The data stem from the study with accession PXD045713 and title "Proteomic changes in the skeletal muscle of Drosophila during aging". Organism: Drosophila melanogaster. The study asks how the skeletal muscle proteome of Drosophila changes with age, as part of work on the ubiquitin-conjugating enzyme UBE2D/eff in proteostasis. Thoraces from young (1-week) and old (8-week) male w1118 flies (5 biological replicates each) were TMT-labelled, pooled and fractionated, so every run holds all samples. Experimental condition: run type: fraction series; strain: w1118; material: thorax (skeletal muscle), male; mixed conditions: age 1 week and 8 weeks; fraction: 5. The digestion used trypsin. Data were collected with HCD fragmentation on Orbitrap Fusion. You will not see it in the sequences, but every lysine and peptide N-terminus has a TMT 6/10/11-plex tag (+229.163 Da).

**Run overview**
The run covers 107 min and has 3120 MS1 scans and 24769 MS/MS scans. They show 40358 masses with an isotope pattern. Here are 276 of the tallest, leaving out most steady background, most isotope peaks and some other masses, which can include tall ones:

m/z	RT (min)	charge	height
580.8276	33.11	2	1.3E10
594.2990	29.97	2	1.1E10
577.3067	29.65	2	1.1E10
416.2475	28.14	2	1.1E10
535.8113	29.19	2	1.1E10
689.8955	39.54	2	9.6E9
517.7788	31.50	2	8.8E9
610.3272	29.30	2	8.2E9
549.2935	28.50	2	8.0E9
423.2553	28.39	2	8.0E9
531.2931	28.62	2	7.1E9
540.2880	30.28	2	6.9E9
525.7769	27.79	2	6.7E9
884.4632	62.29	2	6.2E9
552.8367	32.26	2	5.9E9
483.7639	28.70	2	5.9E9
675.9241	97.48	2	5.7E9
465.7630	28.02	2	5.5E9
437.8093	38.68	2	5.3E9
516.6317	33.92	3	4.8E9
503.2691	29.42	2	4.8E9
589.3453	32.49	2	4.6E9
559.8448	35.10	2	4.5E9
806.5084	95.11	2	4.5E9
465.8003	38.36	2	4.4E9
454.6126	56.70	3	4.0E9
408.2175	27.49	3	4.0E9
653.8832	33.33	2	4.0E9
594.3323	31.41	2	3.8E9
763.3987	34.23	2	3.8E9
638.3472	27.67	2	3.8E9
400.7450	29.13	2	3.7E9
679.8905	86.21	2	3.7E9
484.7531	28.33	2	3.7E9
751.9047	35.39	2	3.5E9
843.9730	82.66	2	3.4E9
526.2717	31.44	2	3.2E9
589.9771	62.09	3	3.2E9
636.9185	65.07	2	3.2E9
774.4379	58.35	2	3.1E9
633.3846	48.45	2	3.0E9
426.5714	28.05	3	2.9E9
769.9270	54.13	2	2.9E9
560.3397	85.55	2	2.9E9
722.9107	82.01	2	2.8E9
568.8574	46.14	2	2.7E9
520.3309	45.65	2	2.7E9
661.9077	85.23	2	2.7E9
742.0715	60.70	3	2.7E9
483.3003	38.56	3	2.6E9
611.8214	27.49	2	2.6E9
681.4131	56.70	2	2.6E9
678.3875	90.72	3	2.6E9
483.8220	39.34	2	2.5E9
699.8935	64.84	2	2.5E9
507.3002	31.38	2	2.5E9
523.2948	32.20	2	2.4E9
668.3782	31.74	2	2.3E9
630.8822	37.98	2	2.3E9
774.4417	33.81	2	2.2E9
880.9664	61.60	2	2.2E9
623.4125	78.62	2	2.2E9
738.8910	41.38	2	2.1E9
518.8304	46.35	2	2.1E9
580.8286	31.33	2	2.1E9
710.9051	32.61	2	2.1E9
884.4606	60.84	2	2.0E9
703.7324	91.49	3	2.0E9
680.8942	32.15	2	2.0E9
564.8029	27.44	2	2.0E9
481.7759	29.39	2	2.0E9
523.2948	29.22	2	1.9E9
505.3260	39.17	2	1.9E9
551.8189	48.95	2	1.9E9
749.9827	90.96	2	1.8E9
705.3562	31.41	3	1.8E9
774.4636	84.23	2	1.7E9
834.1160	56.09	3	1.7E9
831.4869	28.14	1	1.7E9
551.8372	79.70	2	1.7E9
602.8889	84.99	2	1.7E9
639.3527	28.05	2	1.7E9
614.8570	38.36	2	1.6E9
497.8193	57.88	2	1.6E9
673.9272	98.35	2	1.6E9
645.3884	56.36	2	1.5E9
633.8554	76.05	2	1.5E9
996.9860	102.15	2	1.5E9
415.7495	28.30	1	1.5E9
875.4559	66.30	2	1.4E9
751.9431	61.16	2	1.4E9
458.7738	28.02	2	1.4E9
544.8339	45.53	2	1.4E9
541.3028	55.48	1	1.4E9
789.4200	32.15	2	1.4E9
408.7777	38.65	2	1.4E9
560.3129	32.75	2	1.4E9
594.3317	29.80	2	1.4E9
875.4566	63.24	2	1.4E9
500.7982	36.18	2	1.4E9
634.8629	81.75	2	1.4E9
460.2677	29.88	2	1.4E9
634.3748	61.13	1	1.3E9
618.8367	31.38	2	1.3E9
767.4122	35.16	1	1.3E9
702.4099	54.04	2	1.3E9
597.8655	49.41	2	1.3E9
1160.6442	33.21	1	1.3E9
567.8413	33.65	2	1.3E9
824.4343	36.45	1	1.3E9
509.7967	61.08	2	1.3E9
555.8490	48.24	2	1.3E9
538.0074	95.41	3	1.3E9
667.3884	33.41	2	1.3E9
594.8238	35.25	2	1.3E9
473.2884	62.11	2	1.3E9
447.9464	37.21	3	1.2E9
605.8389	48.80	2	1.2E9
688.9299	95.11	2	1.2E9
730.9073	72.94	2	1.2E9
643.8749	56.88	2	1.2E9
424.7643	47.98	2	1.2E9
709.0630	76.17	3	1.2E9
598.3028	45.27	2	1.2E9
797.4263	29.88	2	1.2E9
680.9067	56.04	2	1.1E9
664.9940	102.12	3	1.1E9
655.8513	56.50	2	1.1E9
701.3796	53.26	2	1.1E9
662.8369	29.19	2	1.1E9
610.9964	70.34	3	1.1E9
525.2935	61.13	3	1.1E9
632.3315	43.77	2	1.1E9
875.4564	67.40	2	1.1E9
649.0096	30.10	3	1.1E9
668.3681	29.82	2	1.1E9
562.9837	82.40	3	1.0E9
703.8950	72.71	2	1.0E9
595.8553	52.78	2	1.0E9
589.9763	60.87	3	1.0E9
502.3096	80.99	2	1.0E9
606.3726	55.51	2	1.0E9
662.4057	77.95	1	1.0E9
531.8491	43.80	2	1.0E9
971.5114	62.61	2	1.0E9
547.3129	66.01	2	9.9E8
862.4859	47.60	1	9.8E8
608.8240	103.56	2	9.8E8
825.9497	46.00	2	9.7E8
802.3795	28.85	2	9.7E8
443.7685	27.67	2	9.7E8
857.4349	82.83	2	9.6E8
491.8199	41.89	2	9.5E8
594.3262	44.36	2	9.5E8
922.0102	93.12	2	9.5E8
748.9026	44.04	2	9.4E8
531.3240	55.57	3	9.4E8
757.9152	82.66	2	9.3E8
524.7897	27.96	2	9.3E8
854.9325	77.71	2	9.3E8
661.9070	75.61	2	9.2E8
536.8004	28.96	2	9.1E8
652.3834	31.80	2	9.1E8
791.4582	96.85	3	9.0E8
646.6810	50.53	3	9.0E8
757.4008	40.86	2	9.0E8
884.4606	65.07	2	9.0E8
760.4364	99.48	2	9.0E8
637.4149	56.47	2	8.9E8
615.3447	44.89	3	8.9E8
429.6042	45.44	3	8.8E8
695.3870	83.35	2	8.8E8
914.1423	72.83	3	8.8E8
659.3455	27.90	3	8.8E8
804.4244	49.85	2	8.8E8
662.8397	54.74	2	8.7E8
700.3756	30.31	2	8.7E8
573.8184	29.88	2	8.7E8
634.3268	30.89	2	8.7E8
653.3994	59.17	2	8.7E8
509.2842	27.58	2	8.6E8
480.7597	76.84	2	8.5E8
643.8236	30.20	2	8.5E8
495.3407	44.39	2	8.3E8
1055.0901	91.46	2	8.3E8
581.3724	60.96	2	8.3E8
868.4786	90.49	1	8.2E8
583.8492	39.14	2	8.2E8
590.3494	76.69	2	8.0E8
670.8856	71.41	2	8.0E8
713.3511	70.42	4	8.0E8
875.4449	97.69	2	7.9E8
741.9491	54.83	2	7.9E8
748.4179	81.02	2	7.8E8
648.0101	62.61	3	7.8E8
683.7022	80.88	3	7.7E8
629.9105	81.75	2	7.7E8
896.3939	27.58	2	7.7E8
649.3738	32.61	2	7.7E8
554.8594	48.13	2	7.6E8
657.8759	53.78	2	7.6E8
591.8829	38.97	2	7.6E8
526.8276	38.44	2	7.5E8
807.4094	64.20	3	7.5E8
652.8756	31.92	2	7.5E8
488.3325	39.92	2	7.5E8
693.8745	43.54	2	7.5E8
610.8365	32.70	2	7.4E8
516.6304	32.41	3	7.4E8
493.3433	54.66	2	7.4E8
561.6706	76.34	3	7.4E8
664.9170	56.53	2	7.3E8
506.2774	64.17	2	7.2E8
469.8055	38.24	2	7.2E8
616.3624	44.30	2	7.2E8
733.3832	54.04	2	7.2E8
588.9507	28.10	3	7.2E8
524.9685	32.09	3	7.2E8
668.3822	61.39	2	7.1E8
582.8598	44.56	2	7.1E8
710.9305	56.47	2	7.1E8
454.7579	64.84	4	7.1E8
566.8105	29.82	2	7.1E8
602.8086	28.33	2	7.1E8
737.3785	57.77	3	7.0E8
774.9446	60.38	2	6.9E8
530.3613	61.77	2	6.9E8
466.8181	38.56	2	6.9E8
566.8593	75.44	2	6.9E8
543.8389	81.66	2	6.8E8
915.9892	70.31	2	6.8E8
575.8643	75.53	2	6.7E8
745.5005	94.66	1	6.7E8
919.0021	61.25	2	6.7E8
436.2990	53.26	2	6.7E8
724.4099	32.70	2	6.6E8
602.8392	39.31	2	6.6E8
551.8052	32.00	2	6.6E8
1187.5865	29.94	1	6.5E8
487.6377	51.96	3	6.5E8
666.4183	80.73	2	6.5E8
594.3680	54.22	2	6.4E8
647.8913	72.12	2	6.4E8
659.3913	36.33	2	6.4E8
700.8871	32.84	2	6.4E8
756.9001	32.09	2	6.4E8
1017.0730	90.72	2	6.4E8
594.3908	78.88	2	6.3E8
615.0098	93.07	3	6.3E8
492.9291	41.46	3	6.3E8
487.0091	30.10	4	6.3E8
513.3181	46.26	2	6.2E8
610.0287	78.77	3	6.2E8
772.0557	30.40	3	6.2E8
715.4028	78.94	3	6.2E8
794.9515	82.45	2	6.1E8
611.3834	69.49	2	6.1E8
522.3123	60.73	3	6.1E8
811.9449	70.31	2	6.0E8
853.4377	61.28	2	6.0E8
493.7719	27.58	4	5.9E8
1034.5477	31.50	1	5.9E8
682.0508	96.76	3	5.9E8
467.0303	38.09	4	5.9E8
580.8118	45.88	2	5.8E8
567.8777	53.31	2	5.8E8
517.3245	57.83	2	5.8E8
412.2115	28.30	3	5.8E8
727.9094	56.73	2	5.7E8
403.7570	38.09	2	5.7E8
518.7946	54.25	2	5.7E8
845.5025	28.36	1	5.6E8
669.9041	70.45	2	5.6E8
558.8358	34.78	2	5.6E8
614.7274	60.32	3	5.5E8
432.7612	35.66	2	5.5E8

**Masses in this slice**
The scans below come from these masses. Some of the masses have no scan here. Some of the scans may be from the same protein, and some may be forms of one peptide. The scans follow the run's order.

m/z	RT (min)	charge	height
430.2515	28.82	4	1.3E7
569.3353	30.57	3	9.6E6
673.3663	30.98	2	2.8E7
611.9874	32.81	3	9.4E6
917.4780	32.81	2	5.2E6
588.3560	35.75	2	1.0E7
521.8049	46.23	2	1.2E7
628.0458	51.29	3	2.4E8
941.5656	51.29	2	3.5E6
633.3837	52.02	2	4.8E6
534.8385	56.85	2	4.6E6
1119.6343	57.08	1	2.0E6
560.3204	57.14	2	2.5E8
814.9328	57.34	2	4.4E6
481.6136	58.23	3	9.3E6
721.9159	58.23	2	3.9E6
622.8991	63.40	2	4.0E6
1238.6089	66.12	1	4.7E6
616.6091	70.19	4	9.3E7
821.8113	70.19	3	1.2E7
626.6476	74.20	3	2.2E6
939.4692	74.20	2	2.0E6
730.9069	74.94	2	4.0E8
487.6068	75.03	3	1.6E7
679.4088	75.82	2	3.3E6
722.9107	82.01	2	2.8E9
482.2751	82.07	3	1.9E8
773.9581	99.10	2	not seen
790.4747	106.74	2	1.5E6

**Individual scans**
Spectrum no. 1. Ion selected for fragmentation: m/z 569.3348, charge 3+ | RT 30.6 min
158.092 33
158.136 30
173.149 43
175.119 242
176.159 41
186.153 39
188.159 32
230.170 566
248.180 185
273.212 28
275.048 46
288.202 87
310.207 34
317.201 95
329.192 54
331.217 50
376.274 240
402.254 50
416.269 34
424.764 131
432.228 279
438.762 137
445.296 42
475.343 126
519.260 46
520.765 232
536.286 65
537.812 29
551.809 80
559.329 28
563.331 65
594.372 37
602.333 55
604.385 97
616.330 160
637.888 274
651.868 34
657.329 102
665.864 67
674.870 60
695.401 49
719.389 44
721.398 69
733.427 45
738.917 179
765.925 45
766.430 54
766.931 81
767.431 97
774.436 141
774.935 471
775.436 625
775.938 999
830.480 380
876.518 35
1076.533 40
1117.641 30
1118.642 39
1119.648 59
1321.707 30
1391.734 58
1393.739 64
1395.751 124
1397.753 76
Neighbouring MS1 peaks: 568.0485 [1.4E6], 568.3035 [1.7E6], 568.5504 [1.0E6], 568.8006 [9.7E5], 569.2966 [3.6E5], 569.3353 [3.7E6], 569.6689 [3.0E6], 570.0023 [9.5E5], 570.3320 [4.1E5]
Candidate: SDSKPEEVK - confident, 99%
Interpreted peaks:
* 230.170 = cleaved tag
* 317.201 = b1
* 376.274 = y1
* 432.228 = b2
* 438.762 = b4^2+
* 475.343 = y2
* 519.260 = b3
* 551.809 = b6^2+
* 563.331 = prec-18^3+
* 594.372 = y6^2+
* 604.385 = y3
* 616.330 = b7^2+
* 637.888 = y7^2+
* 665.864 = b8^2+
* 695.401 = y8^2+
* 733.427 = y4
* 830.480 = y5
* 876.518 = b4

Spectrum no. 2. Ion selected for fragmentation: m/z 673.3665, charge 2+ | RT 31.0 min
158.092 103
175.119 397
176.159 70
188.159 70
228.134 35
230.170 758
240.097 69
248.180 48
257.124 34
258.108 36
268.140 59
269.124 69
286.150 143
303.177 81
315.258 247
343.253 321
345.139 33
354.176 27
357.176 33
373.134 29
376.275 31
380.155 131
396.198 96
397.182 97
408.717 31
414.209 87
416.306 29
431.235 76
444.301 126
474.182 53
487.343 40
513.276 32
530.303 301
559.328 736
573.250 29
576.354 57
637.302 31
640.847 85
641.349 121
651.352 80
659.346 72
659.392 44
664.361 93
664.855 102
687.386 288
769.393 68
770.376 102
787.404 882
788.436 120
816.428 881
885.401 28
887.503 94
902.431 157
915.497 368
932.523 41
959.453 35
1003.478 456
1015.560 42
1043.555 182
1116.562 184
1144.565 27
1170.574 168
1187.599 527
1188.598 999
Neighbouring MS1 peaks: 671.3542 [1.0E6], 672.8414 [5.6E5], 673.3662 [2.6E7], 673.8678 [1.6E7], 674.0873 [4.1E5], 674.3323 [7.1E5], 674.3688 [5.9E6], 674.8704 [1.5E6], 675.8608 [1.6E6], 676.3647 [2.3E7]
Candidate: LTDQEVQQR - confident, 99%
Interpreted peaks:
* 158.092 = y1-17
* 175.119 = y1
* 228.134 = internal-VQ
* 230.170 = cleaved tag
* 240.097 = internal-QE-18
* 257.124 = internal-QQ
* 258.108 = internal-QE
* 286.150 = y2-17
* 303.177 = y2
* 315.258 = a1
* 343.253 = b1
* 345.139 = internal-TDQ
* 357.176 = internal-QEV
* 373.134 = internal-DQE
* 414.209 = y3-17
* 416.306 = a2
* 431.235 = y3
* 444.301 = b2
* 474.182 = internal-TDQE
* 513.276 = y4-17
* 530.303 = y4
* 559.328 = b3
* 659.346 = y5
* 659.392 = a4
* 664.361 = prec-18^2+
* 664.855 = prec-17^2+
* 687.386 = b4
* 769.393 = y6-18
* 770.376 = y6-17
* 787.404 = y6
* 788.436 = a5
* 816.428 = b5
* 885.401 = y7-17
* 887.503 = a6
* 902.431 = y7
* 915.497 = b6
* 1003.478 = y8
* 1015.560 = a7
* 1043.555 = b7

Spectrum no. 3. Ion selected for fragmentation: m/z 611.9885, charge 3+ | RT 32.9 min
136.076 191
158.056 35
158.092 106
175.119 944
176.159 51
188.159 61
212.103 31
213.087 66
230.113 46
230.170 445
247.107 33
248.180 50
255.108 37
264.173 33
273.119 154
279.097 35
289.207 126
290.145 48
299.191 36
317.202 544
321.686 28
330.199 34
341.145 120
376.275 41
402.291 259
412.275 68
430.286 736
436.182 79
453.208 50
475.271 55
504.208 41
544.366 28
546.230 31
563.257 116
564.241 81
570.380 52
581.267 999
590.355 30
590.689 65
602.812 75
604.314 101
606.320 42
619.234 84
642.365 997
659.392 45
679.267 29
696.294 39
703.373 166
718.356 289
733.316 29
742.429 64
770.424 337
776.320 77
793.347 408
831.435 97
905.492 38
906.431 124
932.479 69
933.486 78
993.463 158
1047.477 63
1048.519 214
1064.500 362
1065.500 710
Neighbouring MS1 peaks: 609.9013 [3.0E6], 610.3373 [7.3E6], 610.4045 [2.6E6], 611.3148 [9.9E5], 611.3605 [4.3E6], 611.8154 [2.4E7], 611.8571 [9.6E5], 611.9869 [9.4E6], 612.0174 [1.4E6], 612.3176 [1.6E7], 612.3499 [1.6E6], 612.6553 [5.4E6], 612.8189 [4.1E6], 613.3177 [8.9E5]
Candidate: SSAENLATGAPSAATTR - confident, 99%
Interpreted peaks:
* 158.092 = y1-17
* 175.119 = y1
* 212.103 = internal-ATG-18
* 230.113 = internal-ATG
* 230.170 = cleaved tag
* 289.207 = a1
* 317.202 = b1
* 475.271 = b3
* 604.314 = b4
* 606.320 = y6
* 703.373 = y7
* 718.356 = b5
* 831.435 = b6
* 932.479 = y10
Probably co-isolated: SLPDQYDR (2+, m/z 611.82): y2 290.145, b2 430.286, y3 453.208, y4 581.267, b4 642.365, y5 696.294, b5 770.424, y6 793.347, y7 906.431, b6 933.486, b7 1048.519

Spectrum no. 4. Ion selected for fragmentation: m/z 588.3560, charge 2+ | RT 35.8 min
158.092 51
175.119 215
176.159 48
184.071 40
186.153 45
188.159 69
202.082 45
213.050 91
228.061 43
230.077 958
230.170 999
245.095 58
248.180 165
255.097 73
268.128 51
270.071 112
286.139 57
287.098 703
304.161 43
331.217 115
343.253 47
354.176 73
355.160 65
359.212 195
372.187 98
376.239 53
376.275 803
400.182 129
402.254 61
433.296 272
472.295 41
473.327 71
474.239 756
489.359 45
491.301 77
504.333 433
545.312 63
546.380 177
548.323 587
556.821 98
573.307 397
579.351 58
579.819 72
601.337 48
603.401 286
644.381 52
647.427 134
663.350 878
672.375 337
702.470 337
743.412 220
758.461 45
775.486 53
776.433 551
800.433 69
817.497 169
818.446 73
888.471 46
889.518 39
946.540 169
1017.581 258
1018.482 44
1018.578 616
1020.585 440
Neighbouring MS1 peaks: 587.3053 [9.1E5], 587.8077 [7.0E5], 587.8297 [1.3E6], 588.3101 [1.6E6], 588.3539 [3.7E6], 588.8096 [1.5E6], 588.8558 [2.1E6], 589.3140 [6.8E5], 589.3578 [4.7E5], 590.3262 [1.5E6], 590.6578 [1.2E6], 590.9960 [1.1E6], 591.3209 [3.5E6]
Candidate: EDVVAGK - confident, 99%
Interpreted peaks:
* 230.170 = cleaved tag
* 331.217 = a1
* 359.212 = b1
* 376.275 = y1
* 433.296 = y2
* 474.239 = b2
* 504.333 = y3
* 545.312 = a3
* 573.307 = b3
* 579.351 = prec-18^2+
* 603.401 = y4
* 644.381 = a4
* 672.375 = b4
* 702.470 = y5
* 743.412 = b5
* 800.433 = b6
* 817.497 = y6

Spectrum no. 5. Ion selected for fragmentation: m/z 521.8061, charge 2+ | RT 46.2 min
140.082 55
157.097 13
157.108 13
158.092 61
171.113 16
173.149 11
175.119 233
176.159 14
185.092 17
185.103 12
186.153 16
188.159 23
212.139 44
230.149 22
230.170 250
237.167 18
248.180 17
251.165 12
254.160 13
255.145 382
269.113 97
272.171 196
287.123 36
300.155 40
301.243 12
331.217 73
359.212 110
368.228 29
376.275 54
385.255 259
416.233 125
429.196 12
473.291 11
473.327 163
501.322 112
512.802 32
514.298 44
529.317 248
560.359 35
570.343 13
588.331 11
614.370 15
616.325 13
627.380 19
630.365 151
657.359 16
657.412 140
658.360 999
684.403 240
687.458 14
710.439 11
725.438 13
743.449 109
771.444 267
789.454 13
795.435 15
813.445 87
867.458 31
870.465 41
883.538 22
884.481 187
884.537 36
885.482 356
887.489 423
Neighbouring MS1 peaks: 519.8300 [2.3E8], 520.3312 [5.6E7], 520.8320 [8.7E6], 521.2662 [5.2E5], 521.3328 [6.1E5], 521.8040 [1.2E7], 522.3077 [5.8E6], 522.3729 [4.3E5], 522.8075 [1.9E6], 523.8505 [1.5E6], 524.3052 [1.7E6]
Candidate: EGIEIPR - confident, 99%
Interpreted peaks:
* 157.108 = y1-18
* 158.092 = y1-17
* 171.113 = internal-GI
* 175.119 = y1
* 230.170 = cleaved tag
* 254.160 = y2-18
* 255.145 = y2-17
* 272.171 = y2
* 300.155 = internal-GIE
* 331.217 = a1
* 359.212 = b1
* 368.228 = y3-17
* 385.255 = y3
* 416.233 = b2
* 501.322 = a3
* 512.802 = prec-18^2+
* 514.298 = y4
* 529.317 = b3
* 627.380 = y5
* 630.365 = a4
* 658.360 = b4
* 684.403 = y6
* 743.449 = a5
* 771.444 = b5

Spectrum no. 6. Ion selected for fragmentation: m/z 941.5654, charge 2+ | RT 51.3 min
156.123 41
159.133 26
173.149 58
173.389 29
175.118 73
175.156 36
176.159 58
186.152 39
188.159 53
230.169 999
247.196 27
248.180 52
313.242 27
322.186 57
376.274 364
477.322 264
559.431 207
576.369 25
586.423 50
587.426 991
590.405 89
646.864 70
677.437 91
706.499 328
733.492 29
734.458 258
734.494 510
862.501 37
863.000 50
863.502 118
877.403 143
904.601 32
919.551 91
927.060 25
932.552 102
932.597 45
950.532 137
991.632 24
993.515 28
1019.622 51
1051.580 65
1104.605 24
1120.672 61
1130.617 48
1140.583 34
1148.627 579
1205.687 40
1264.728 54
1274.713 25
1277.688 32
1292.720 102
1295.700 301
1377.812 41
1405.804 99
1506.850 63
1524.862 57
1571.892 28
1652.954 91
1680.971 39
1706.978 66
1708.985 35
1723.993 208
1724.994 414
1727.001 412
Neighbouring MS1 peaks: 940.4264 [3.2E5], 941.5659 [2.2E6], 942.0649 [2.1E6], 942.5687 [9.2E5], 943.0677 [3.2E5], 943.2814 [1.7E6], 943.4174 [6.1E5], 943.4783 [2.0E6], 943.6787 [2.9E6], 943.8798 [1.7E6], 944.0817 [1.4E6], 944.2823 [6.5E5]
Candidate: KFPTSEGSLTK - confident, 99%
Interpreted peaks:
* 230.169 = cleaved tag
* 376.274 = y1
* 477.322 = y2
* 559.431 = a1
* 587.426 = b1
* 590.405 = y3
* 646.864 = b8^2+
* 677.437 = y4
* 706.499 = a2
* 734.458 = y5
* 734.494 = b2
* 863.502 = y6
* 904.601 = a4
* 932.552 = prec-18^2+
* 932.597 = b4
* 950.532 = y7
* 991.632 = a5
* 1019.622 = b5
* 1051.580 = y8
* 1130.617 = y9-18
* 1148.627 = y9
* 1205.687 = b7
* 1264.728 = a8
* 1274.713 = b8-18
* 1277.688 = y10-18
* 1292.720 = b8
* 1295.700 = y10
* 1377.812 = a9
* 1405.804 = b9
* 1506.850 = b10

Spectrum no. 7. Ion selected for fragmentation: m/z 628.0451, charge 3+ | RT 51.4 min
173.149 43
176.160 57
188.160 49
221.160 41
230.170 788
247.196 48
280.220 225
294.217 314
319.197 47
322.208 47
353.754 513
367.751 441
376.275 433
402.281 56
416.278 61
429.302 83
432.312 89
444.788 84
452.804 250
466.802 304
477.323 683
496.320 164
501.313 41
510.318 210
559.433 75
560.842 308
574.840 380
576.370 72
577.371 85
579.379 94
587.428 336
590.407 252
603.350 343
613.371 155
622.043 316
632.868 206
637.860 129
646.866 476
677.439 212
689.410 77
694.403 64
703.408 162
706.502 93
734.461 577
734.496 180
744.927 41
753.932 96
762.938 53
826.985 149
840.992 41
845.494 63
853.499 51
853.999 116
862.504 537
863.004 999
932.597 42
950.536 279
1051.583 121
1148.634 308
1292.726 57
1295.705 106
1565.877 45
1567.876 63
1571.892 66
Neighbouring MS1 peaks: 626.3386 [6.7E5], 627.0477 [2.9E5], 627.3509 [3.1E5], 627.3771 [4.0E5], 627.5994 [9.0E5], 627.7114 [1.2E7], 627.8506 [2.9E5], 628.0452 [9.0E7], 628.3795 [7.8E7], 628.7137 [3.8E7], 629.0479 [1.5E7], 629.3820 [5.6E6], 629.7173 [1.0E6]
Same neutral mass as scan 6, at another charge and at about the same time. Shared peaks include scan 6's y2, y3, y4, y5, y7, y8, y9 and y10.
Candidate: KFPTSEGSLTK - confident, 99%
Interpreted peaks:
* 230.170 = cleaved tag
* 294.217 = b1^2+
* 367.751 = b2^2+
* 376.275 = y1
* 416.278 = b3^2+
* 466.802 = b4^2+
* 477.323 = y2
* 501.313 = b5-18^2+
* 510.318 = b5^2+
* 559.433 = a1
* 574.840 = b6^2+
* 587.428 = b1
* 590.407 = y3
* 603.350 = b7^2+
* 622.043 = prec-18^3+
* 637.860 = b8-18^2+
* 646.866 = b8^2+
* 677.439 = y4
* 694.403 = b9-18^2+
* 703.408 = b9^2+
* 706.502 = a2
* 734.461 = y5
* 734.496 = b2
* 744.927 = b10-18^2+
* 753.932 = b10^2+
* 845.494 = y6-18
* 932.597 = b4
* 950.536 = y7
* 1051.583 = y8
* 1148.634 = y9
* 1292.726 = b8
* 1295.705 = y10

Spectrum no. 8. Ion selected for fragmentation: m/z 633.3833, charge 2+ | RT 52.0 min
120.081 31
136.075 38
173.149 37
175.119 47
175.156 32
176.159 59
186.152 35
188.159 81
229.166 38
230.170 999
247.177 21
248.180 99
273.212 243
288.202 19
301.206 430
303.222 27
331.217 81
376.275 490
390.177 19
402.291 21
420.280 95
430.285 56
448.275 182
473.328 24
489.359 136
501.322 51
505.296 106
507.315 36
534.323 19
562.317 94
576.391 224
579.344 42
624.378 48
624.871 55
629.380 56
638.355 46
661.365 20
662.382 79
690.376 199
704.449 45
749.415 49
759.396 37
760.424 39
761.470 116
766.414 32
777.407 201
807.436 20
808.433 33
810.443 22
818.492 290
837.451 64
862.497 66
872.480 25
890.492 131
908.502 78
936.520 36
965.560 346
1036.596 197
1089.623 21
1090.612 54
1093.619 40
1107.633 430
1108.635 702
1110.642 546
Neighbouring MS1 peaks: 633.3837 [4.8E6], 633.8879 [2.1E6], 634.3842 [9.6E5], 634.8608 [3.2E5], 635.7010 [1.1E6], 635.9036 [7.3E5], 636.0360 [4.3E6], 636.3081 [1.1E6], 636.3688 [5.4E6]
Candidate: AFGGQSLK - confident, 99%
Interpreted peaks:
* 120.081 = F immonium
* 230.170 = cleaved tag
* 273.212 = a1
* 301.206 = b1
* 376.275 = y1
* 390.177 = internal-FGGQ
* 420.280 = a2
* 448.275 = b2
* 489.359 = y2
* 505.296 = b3
* 534.323 = a4
* 562.317 = b4
* 576.391 = y3
* 624.378 = prec-18^2+
* 624.871 = prec-17^2+
* 662.382 = a5
* 690.376 = b5
* 704.449 = y4
* 749.415 = a6
* 759.396 = b6-18
* 761.470 = y5
* 777.407 = b6
* 818.492 = y6
* 862.497 = a7
* 872.480 = b7-18
* 890.492 = b7
* 965.560 = y7

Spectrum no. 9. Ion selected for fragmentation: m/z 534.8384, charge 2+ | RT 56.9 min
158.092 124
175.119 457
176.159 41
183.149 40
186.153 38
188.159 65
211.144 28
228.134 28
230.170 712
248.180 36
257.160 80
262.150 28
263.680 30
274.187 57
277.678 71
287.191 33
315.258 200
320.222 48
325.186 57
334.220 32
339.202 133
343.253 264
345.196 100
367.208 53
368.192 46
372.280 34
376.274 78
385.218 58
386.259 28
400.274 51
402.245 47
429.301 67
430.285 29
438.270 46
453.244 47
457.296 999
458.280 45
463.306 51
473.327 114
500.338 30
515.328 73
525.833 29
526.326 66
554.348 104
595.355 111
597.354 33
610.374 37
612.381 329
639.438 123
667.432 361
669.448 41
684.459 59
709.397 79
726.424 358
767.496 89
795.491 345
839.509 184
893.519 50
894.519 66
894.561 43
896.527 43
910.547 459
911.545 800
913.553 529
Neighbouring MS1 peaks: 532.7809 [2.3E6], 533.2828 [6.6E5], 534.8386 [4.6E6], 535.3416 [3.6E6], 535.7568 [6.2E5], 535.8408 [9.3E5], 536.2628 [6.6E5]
Candidate: LNPLQVR - confident, 99%
Interpreted peaks:
* 158.092 = y1-17
* 175.119 = y1
* 183.149 = internal-PL-28
* 211.144 = internal-PL
* 228.134 = internal-QV
* 230.170 = cleaved tag
* 257.160 = y2-17
* 274.187 = y2
* 315.258 = a1
* 325.186 = internal-NPL
* 339.202 = internal-PLQ
* 343.253 = b1
* 385.218 = y3-17
* 402.245 = y3
* 429.301 = a2
* 438.270 = internal-PLQV
* 453.244 = internal-NPLQ
* 457.296 = b2
* 515.328 = y4
* 525.833 = prec-18^2+
* 526.326 = prec-17^2+
* 554.348 = b3
* 595.355 = y5-17
* 612.381 = y5
* 639.438 = a4
* 667.432 = b4
* 709.397 = y6-17
* 726.424 = y6
* 767.496 = a5
* 795.491 = b5
* 894.561 = b6

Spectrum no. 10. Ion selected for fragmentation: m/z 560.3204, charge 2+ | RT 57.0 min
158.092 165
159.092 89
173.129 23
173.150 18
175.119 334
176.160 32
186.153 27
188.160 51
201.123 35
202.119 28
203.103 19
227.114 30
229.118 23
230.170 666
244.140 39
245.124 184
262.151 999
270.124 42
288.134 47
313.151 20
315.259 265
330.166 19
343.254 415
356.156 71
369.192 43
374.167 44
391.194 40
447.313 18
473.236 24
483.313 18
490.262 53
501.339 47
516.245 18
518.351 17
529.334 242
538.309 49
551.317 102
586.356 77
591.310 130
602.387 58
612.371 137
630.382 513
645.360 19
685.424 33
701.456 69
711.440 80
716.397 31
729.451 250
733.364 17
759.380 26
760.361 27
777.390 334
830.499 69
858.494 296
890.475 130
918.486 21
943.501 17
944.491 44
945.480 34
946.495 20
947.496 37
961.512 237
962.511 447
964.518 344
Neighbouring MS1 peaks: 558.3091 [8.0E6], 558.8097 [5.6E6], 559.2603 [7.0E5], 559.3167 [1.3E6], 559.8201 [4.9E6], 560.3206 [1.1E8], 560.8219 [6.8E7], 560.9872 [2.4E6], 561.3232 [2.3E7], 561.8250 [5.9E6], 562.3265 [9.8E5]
Candidate: LWTVESR - confident, 99%
Interpreted peaks:
* 158.092 = y1-17
* 159.092 = W immonium
* 173.129 = internal-TV-28
* 175.119 = y1
* 201.123 = internal-TV
* 229.118 = internal-VE
* 230.170 = cleaved tag
* 244.140 = y2-18
* 245.124 = y2-17
* 262.151 = y2
* 270.124 = internal-WT-18
* 288.134 = internal-WT
* 315.259 = a1
* 330.166 = internal-TVE
* 343.254 = b1
* 374.167 = y3-17
* 391.194 = y3
* 473.236 = y4-17
* 490.262 = y4
* 501.339 = a2
* 516.245 = internal-WTVE
* 529.334 = b2
* 551.317 = prec-18^2+
* 591.310 = y5
* 602.387 = a3
* 612.371 = b3-18
* 630.382 = b3
* 701.456 = a4
* 711.440 = b4-18
* 729.451 = b4
* 759.380 = y6-18
* 760.361 = y6-17
* 777.390 = y6
* 830.499 = a5
* 858.494 = b5

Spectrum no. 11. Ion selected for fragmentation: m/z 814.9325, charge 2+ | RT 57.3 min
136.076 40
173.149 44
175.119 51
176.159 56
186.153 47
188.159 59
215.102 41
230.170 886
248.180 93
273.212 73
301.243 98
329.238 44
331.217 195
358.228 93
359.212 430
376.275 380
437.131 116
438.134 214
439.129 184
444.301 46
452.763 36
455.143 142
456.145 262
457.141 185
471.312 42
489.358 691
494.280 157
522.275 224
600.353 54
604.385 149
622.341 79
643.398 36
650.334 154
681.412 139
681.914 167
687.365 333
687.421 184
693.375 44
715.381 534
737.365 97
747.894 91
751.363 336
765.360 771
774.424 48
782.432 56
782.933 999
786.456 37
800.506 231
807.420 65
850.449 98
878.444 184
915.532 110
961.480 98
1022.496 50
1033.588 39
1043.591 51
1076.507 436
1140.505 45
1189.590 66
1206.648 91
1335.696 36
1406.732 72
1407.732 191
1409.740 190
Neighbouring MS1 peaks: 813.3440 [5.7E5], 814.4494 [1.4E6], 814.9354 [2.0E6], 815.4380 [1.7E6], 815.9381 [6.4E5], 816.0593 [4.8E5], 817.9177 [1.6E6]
Candidate: EYQDLM(+15.99)DIK - confident, 99%
Interpreted peaks:
* 136.076 = Y immonium
* 230.170 = cleaved tag
* 331.217 = a1
* 359.212 = b1
* 376.275 = y1
* 489.358 = y2
* 494.280 = a2
* 522.275 = b2
* 604.385 = y3
* 622.341 = a3
* 650.334 = b3
* 687.421 = y4-64
* 737.365 = a4
* 765.360 = b4
* 782.933 = prec-64^2+
* 800.506 = y5-64
* 850.449 = a5
* 878.444 = b5
* 915.532 = y6-64
* 961.480 = b6-64
* 1043.591 = y7-64
* 1076.507 = b7-64
* 1140.505 = b7
* 1189.590 = b8-64
* 1206.648 = y8-64

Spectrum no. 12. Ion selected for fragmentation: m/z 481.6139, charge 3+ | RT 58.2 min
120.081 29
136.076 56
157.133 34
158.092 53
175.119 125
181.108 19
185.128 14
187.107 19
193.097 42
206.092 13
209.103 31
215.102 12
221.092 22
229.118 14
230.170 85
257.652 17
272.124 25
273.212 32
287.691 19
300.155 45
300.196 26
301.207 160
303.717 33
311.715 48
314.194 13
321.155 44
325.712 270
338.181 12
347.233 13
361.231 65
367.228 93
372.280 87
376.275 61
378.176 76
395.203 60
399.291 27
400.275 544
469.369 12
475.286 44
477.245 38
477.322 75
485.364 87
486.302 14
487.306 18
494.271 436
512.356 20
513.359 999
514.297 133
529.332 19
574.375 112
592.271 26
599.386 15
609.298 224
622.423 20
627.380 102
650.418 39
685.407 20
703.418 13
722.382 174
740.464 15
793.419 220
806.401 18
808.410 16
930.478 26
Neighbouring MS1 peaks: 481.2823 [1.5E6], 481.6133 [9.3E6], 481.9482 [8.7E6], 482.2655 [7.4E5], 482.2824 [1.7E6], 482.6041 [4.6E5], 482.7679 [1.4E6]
Candidate: AVLHAIDVGYR - confident, 99%
Interpreted peaks:
* 136.076 = Y immonium
* 157.133 = internal-AI-28
* 158.092 = y1-17
* 175.119 = y1
* 181.108 = internal-HA-28
* 185.128 = internal-AI
* 187.107 = internal-DV-28
* 193.097 = internal-GY-28
* 209.103 = internal-HA
* 215.102 = internal-DV
* 221.092 = internal-GY
* 229.118 = internal-ID
* 230.170 = cleaved tag
* 272.124 = internal-DVG
* 273.212 = a1
* 300.155 = internal-AID
* 301.207 = b1
* 321.155 = y2-17
* 325.712 = b4^2+
* 338.181 = y2
* 361.231 = b5^2+
* 372.280 = a2
* 378.176 = y3-17
* 395.203 = y3
* 400.275 = b2
* 475.286 = b7^2+
* 477.245 = y4-17
* 485.364 = a3
* 494.271 = y4
* 513.359 = b3
* 592.271 = y5-17
* 609.298 = y5
* 622.423 = a4
* 650.418 = b4
* 722.382 = y6
* 793.419 = y7
* 930.478 = y8
Probably co-isolated: HFLIEPTK (3+, m/z 481.63): y1 376.275, y2 477.322, b2 514.297, y3 574.375, b3 627.380, y4 703.418, b4 740.464

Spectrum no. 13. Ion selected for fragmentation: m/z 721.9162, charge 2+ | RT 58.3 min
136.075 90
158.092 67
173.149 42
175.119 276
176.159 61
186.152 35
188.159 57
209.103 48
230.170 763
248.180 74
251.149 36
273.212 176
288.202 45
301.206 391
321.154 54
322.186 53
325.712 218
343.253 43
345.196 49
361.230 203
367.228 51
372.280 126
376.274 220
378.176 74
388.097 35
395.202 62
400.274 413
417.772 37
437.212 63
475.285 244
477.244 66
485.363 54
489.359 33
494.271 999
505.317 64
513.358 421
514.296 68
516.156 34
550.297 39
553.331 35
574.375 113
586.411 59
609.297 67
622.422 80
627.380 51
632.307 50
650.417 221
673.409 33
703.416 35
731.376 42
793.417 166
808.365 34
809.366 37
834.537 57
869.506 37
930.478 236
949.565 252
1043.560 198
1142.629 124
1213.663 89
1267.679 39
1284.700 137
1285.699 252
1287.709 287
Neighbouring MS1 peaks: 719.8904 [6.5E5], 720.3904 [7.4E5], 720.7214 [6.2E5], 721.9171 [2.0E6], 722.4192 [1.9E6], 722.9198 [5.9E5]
Same neutral mass as scan 12, in a different charge state and at about the same time. The peaks in common include that scan's b5^2+, b7^2+, y1, y3, y4, y5, y7 and y8.
Candidate: AVLHAIDVGYR - confident, 99%
Interpreted peaks:
* 136.075 = Y immonium
* 158.092 = y1-17
* 175.119 = y1
* 209.103 = internal-HA
* 230.170 = cleaved tag
* 251.149 = internal-LH
* 273.212 = a1
* 301.206 = b1
* 321.154 = y2-17
* 322.186 = internal-LHA
* 361.230 = b5^2+
* 372.280 = a2
* 378.176 = y3-17
* 395.202 = y3
* 400.274 = b2
* 417.772 = b6^2+
* 437.212 = internal-HAID
* 475.285 = b7^2+
* 477.244 = y4-17
* 485.363 = a3
* 494.271 = y4
* 513.358 = b3
* 553.331 = b9^2+
* 609.297 = y5
* 622.422 = a4
* 650.417 = b4
* 793.417 = y7
* 834.537 = b6
* 930.478 = y8
* 949.565 = b7
* 1043.560 = y9
* 1142.629 = y10

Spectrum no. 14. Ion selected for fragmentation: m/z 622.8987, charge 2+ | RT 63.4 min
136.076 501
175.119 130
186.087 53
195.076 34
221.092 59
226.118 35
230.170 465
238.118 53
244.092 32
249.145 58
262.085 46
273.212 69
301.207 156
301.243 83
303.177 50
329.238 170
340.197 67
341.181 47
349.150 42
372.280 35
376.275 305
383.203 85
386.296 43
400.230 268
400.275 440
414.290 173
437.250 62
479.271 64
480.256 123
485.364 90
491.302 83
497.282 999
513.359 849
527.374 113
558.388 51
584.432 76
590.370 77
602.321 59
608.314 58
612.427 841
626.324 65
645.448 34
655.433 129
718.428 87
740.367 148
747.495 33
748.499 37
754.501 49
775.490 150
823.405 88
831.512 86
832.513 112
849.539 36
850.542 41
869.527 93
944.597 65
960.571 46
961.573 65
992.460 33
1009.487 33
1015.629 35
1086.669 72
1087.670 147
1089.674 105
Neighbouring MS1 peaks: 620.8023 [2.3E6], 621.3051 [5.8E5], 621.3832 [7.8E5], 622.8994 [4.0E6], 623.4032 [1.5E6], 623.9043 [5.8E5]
Candidate: ALLQVDK - confident, 99%
Interpreted peaks:
* 230.170 = cleaved tag
* 273.212 = a1
* 301.207 = b1
* 376.275 = y1
* 386.296 = a2
* 414.290 = b2
* 491.302 = y2
* 527.374 = b3
* 590.370 = y3
* 655.433 = b4
* 718.428 = y4
* 754.501 = b5
* 831.512 = y5
* 869.527 = b6
* 944.597 = y6

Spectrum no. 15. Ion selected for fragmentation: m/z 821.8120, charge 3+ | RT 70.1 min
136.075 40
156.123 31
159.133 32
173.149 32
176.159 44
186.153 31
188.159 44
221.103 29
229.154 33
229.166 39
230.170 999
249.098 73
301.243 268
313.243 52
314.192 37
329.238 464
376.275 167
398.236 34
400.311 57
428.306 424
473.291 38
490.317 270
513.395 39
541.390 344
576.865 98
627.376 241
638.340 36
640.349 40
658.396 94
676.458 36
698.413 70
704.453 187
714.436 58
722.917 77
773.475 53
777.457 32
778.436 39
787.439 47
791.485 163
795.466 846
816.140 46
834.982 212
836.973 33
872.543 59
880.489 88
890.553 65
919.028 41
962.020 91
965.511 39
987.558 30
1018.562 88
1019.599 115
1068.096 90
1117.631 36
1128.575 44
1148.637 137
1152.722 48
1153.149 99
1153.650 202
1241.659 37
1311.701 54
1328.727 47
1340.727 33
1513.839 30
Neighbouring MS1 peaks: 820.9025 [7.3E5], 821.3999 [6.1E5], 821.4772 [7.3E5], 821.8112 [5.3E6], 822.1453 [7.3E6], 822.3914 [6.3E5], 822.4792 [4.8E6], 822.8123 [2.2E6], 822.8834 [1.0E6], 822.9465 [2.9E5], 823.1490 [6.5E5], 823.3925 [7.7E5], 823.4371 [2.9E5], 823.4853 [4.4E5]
Candidate: VVLYSVEEYKPAHNK - confident, 99%
Interpreted peaks:
* 136.075 = Y immonium
* 230.170 = cleaved tag
* 301.243 = a1
* 314.192 = y3^2+
* 329.238 = b1
* 376.275 = y1
* 398.236 = y5^2+
* 400.311 = a2
* 428.306 = b2
* 473.291 = y2-17
* 490.317 = y2
* 513.395 = a3
* 541.390 = b3
* 576.865 = y6^2+
* 627.376 = y3
* 658.396 = y7^2+
* 676.458 = a4
* 698.413 = y4
* 704.453 = b4
* 722.917 = y8^2+
* 773.475 = b5-18
* 778.436 = y5-17
* 787.439 = y9^2+
* 791.485 = b5
* 795.466 = y5
* 816.140 = prec-17^3+
* 834.982 = b10^2+
* 836.973 = y10^2+
* 872.543 = b6-18
* 880.489 = y11^2+
* 890.553 = b6
* 919.028 = b12^2+
* 962.020 = y12^2+
* 987.558 = b13^2+
* 1018.562 = y13^2+
* 1019.599 = b7
* 1068.096 = y14^2+
* 1148.637 = b8
* 1152.722 = y6
* 1311.701 = b9

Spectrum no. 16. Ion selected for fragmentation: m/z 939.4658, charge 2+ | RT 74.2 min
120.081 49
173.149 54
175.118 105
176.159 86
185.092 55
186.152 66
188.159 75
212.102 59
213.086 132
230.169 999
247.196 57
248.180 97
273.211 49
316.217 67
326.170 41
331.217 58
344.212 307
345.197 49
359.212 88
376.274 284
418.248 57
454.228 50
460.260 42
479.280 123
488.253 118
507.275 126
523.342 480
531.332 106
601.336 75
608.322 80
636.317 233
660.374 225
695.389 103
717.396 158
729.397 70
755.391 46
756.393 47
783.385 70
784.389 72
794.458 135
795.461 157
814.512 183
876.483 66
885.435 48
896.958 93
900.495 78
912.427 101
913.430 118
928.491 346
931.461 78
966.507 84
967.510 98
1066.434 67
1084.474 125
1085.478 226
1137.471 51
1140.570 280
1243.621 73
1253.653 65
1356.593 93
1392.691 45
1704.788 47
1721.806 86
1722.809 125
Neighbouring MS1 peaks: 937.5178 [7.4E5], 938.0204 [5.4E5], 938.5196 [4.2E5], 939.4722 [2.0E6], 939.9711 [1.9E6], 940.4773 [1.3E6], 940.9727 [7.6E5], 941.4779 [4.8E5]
Candidate: NYEFEGDVGDFK - confident, 99%
Interpreted peaks:
* 120.081 = F immonium
* 230.169 = cleaved tag
* 316.217 = a1
* 344.212 = b1
* 376.274 = y1
* 479.280 = a2
* 507.275 = b2
* 523.342 = y2
* 608.322 = a3
* 636.317 = b3
* 695.389 = y4
* 755.391 = a4
* 783.385 = b4
* 784.389 = b4 M+1
* 794.458 = y5
* 912.427 = b5
* 966.507 = y7
* 967.510 = y7 M+1
* 1084.474 = b7

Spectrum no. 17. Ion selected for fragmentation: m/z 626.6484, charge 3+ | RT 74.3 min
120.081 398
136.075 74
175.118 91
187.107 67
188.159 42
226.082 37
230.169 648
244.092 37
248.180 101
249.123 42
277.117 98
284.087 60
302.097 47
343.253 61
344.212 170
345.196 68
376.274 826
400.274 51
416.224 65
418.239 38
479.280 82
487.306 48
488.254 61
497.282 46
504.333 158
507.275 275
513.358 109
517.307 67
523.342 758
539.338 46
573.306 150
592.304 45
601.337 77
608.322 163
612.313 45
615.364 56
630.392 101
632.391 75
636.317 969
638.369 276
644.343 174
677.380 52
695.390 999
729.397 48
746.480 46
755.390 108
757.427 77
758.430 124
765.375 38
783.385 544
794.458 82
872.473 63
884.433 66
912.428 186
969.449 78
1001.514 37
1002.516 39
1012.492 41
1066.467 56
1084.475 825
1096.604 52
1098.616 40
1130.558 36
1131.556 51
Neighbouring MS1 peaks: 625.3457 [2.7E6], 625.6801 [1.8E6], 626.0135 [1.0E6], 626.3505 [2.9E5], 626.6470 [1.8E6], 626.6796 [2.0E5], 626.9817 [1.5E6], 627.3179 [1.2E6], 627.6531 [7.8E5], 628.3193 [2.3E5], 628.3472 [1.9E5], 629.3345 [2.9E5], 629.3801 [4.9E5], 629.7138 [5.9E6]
Same neutral mass as scan 16, in a different charge state and at about the same time. Recurring here: that scan's b3, b4, b5, b7, y1, y2, y4 and y5.
Candidate: NYEFEGDVGDFK - confident, 99%
Interpreted peaks:
* 120.081 = F immonium
* 136.075 = Y immonium
* 230.169 = cleaved tag
* 249.123 = internal-EF-28
* 277.117 = internal-EF
* 284.087 = internal-EGD-18
* 302.097 = internal-EGD
* 344.212 = b1
* 376.274 = y1
* 479.280 = a2
* 507.275 = b2
* 523.342 = y2
* 608.322 = a3
* 636.317 = b3
* 638.369 = y3
* 677.380 = y4-18
* 695.390 = y4
* 755.390 = a4
* 765.375 = b4-18
* 783.385 = b4
* 794.458 = y5
* 884.433 = a5
* 912.428 = b5
* 969.449 = b6
* 1066.467 = b7-18
* 1084.475 = b7
Probably co-isolated: DIDALNEELQQK (3+, m/z 625.35): y2 504.333, b3 573.306, y3 632.391, b4 644.343, b5 757.427

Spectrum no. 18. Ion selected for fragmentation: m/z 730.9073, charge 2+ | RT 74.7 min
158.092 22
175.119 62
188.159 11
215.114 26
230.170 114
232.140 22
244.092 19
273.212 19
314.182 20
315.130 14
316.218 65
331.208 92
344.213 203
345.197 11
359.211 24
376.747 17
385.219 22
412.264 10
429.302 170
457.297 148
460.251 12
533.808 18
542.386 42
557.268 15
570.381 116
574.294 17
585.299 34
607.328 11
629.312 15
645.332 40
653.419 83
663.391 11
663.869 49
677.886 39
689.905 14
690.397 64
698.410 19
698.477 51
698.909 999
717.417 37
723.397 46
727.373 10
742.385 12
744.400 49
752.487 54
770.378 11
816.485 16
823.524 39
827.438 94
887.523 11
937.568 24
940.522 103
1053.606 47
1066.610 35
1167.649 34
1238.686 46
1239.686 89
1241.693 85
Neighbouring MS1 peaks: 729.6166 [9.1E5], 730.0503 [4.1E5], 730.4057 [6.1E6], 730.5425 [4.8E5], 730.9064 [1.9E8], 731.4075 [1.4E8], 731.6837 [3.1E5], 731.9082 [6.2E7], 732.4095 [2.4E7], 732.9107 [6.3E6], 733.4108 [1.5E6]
Candidate: NILM(+15.99)VANEVGR - confident, 99%
Interpreted peaks:
* 158.092 = y1-17
* 175.119 = y1
* 215.114 = y2-17
* 230.170 = cleaved tag
* 232.140 = y2
* 314.182 = y3-17
* 315.130 = internal-ANE
* 316.218 = a1
* 331.208 = y3
* 344.213 = b1
* 429.302 = a2
* 457.297 = b2
* 460.251 = y4
* 542.386 = a3
* 557.268 = y5-17
* 570.381 = b3
* 574.294 = y5
* 645.332 = y6
* 653.419 = b4-64
* 698.909 = prec-64^2+
* 717.417 = b4
* 727.373 = y7-17
* 744.400 = y7
* 752.487 = b5-64
* 816.485 = b5
* 823.524 = b6-64
* 827.438 = y8-64
* 887.523 = b6
* 937.568 = b7-64
* 940.522 = y9-64
* 1053.606 = y10-64
* 1066.610 = b8-64

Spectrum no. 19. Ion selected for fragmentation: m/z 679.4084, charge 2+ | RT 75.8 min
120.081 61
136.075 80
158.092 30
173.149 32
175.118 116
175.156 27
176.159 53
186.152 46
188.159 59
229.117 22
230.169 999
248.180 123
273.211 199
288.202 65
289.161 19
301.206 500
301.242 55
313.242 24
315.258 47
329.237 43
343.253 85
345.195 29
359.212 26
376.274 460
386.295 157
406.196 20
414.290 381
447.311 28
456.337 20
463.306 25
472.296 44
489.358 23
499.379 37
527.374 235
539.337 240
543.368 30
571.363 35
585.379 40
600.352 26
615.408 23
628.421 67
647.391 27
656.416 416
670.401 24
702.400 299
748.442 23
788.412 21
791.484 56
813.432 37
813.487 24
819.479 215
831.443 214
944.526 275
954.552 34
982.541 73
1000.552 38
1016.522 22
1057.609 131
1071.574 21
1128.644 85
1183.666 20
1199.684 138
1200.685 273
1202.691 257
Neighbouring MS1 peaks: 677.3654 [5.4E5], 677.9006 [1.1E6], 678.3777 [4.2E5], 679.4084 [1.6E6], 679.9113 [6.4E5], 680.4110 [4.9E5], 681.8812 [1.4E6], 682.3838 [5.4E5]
Candidate: AILEYYK - confident, 99%
Interpreted peaks:
* 136.075 = Y immonium
* 230.169 = cleaved tag
* 273.211 = a1
* 301.206 = b1
* 376.274 = y1
* 386.295 = a2
* 406.196 = internal-LEY
* 414.290 = b2
* 499.379 = a3
* 527.374 = b3
* 539.337 = y2
* 628.421 = a4
* 656.416 = b4
* 670.401 = prec-18^2+
* 702.400 = y3
* 791.484 = a5
* 813.432 = y4-18
* 819.479 = b5
* 831.443 = y4
* 944.526 = y5
* 954.552 = a6
* 982.541 = b6
* 1057.609 = y6

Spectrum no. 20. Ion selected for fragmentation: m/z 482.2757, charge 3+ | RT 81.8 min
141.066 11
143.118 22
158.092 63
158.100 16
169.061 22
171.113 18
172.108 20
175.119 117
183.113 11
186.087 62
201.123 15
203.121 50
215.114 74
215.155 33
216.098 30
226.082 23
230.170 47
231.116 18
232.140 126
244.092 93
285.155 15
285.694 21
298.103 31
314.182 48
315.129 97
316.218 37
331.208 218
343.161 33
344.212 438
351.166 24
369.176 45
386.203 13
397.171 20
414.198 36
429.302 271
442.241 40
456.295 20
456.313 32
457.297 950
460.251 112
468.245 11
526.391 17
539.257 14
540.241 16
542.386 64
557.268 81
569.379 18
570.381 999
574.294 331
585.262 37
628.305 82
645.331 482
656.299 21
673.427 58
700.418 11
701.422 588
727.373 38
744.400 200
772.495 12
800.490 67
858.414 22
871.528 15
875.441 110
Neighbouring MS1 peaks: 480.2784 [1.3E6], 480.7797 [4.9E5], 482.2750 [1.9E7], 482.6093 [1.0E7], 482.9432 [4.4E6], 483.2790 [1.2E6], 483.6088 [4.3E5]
Against scan 18, this peptide measures about 15.99 Da lighter. The peaks in common include scan 18's b3, y1, y2, y3, y4, y5, y6 and y7. Shifted by that mass: scan 18's b4 to 701.422, b5 to 800.490, b6 to 871.528.
Candidate: NILMVANEVGR - confident, 99%
Interpreted peaks:
* 143.118 = internal-VA-28
* 158.092 = y1-17
* 171.113 = internal-VA
* 175.119 = y1
* 186.087 = internal-AN
* 203.121 = internal-MV-28
* 215.114 = y2-17
* 216.098 = internal-NE-28
* 226.082 = internal-NE-18
* 230.170 = cleaved tag
* 231.116 = internal-MV
* 232.140 = y2
* 244.092 = internal-NE
* 285.155 = internal-VAN
* 314.182 = y3-17
* 315.129 = internal-ANE
* 316.218 = a1
* 331.208 = y3
* 343.161 = internal-NEV
* 344.212 = b1
* 414.198 = internal-VANE
* 429.302 = a2
* 442.241 = y4-18
* 457.297 = b2
* 460.251 = y4
* 542.386 = a3
* 557.268 = y5-17
* 570.381 = b3
* 574.294 = y5
* 628.305 = y6-17
* 645.331 = y6
* 673.427 = a4
* 701.422 = b4
* 727.373 = y7-17
* 744.400 = y7
* 772.495 = a5
* 800.490 = b5
* 858.414 = y8-17
* 871.528 = b6
* 875.441 = y8

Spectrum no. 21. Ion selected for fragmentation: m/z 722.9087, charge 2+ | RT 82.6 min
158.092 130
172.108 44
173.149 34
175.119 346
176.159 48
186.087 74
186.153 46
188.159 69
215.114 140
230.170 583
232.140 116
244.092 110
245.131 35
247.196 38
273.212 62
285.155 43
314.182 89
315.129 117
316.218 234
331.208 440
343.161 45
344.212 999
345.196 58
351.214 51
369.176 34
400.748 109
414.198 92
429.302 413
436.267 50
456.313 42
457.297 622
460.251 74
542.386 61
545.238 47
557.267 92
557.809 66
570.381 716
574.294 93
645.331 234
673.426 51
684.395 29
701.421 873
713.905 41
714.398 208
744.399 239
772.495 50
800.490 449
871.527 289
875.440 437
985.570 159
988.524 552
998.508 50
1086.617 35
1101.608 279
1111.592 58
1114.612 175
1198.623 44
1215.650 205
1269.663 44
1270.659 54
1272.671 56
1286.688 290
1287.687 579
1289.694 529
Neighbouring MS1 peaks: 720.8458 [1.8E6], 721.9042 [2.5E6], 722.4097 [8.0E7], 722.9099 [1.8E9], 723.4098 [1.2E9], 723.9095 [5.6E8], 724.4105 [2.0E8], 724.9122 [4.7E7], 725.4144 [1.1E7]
The same neutral mass as scan 20, in a different charge state. Recurring here: scan 20's y1, y2, y3, y4, y5, y6, y7 and y8.
Candidate: NILMVANEVGR - confident, 99%
Interpreted peaks:
* 158.092 = y1-17
* 175.119 = y1
* 186.087 = internal-AN
* 215.114 = y2-17
* 230.170 = cleaved tag
* 232.140 = y2
* 244.092 = internal-NE
* 245.131 = internal-LM
* 285.155 = internal-VAN
* 314.182 = y3-17
* 315.129 = internal-ANE
* 316.218 = a1
* 331.208 = y3
* 343.161 = internal-NEV
* 344.212 = b1
* 414.198 = internal-VANE
* 429.302 = a2
* 457.297 = b2
* 460.251 = y4
* 542.386 = a3
* 557.267 = y5-17
* 570.381 = b3
* 574.294 = y5
* 645.331 = y6
* 673.426 = a4
* 684.395 = b4-17
* 701.421 = b4
* 713.905 = prec-18^2+
* 714.398 = prec-17^2+
* 744.399 = y7
* 772.495 = a5
* 800.490 = b5
* 871.527 = b6
* 875.440 = y8
* 985.570 = b7
* 988.524 = y9
* 1086.617 = a8
* 1101.608 = y10
* 1114.612 = b8

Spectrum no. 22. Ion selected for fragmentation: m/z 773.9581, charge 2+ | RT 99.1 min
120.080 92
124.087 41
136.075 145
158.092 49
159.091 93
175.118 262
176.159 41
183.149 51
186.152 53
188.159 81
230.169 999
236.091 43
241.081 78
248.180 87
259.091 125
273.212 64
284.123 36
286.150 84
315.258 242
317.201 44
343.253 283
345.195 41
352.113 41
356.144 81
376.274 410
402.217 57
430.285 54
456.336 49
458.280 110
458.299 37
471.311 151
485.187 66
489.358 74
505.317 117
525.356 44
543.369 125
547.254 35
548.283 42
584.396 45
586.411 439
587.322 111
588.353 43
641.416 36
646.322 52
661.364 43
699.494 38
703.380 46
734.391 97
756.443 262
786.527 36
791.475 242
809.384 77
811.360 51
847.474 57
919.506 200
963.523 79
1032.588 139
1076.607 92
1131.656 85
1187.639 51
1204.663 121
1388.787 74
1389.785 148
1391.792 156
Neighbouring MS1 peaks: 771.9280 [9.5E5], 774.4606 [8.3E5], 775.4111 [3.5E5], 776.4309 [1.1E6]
Candidate: IQLGDYIVIQR - confident, 99%
Interpreted peaks:
* 136.075 = Y immonium
* 158.092 = y1-17
* 175.118 = y1
* 230.169 = cleaved tag
* 286.150 = y2-17
* 315.258 = a1
* 343.253 = b1
* 471.311 = b2
* 584.396 = b3
* 641.416 = b4
* 756.443 = b5
* 791.475 = y6
* 919.506 = b6
* 963.523 = y8
* 1032.588 = b7
* 1076.607 = y9
* 1131.656 = b8
* 1187.639 = y10-17
* 1204.663 = y10

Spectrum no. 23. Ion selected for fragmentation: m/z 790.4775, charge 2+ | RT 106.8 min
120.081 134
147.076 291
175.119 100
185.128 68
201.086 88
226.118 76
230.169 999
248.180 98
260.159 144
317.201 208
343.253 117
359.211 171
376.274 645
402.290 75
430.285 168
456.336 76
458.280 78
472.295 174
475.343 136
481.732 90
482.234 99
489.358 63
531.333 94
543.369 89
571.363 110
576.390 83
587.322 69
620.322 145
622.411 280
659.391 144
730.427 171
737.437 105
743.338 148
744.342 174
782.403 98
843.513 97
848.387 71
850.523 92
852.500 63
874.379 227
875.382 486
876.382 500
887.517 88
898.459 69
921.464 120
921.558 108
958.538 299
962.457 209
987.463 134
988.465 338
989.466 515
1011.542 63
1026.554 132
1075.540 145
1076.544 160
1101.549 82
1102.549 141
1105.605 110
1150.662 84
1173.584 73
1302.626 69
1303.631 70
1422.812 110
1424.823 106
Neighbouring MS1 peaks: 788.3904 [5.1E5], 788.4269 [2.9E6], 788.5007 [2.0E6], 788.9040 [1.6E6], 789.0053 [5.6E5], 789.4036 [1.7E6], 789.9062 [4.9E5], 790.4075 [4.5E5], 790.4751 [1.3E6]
Candidate: SITQALDFVK - confident, 99%
Interpreted peaks:
* 120.081 = F immonium
* 230.169 = cleaved tag
* 317.201 = b1
* 376.274 = y1
* 402.290 = a2
* 430.285 = b2
* 475.343 = y2
* 531.333 = b3
* 622.411 = y3
* 659.391 = b4
* 730.427 = b5
* 737.437 = y4
* 843.513 = b6
* 850.523 = y5
* 921.558 = y6
* 958.538 = b7
* 1105.605 = b8
* 1150.662 = y8

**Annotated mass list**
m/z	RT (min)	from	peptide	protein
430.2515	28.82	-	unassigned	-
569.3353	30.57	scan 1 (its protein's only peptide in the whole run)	SDSKPEEVK	anon-EST:fe2A9 (rests on one peptide)
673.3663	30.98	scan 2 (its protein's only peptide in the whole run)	LTDQEVQQR	Ribosome assembly protein 1 (Q9VV61) (rests on one peptide)
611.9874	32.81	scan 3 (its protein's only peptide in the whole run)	SSAENLATGAPSAATTR	Uncharacterized protein, isoform G (A0A0B4KGL2) (rests on one peptide)
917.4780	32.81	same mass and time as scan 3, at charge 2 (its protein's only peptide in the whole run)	SSAENLATGAPSAATTR	Uncharacterized protein, isoform G (A0A0B4KGL2) (rests on one peptide)
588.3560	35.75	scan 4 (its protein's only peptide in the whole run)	EDVVAGK	CG3224 (rests on one peptide)
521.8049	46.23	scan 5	EGIEIPR	l(1)G0196
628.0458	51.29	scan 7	KFPTSEGSLTK	Zasp67
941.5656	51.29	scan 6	KFPTSEGSLTK	Zasp67
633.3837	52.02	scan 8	AFGGQSLK	SdhA
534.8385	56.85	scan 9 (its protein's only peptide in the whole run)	LNPLQVR	Histone acetyltransferase type B catalytic subunit (Q4QQC4) (rests on one peptide)
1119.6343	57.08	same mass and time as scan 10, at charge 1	LWTVESR	flr
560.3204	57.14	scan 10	LWTVESR	flr
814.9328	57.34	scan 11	EYQDLM(+15.99)DIK	Lam
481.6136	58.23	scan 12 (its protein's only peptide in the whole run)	AVLHAIDVGYR	Ar6 (rests on one peptide)
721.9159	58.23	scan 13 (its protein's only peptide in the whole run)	AVLHAIDVGYR	Ar6 (rests on one peptide)
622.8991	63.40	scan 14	ALLQVDK	XNP
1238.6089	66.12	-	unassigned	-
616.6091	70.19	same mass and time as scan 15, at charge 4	VVLYSVEEYKPAHNK	flr
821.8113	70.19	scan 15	VVLYSVEEYKPAHNK	flr
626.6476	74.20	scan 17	NYEFEGDVGDFK	XNP
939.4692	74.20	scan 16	NYEFEGDVGDFK	XNP
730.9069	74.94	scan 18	NILM(+15.99)VANEVGR	ATPsyngamma
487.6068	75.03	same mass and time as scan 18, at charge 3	NILM(+15.99)VANEVGR	ATPsyngamma
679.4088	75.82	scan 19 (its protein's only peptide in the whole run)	AILEYYK	mri (rests on one peptide)
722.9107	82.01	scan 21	NILMVANEVGR	ATPsyngamma
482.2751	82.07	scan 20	NILMVANEVGR	ATPsyngamma
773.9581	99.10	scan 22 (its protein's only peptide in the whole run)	IQLGDYIVIQR	Trmt6 (rests on one peptide)
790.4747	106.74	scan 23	SITQALDFVK	l(1)G0196

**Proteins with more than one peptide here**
- Scans 5 and 23: 2 peptides of Inositol hexakisphosphate and diphosphoinositol-pentakisphosphate kinase (l(1)G0196, Q9VR59). These scans cover residues 167-173 and 676-685 of its 1696 residues.
- Scans 10 and 15: 2 peptides of Actin-interacting protein 1 (flr, Q9VU68). These scans cover residues 265-271 and 513-527 of its 608 residues.
- Scans 14, 16 and 17: 2 peptides of Transcriptional regulator ATRX homolog (XNP, Q9GQN5). These scans cover residues 443-449 and 943-954 of its 1311 residues.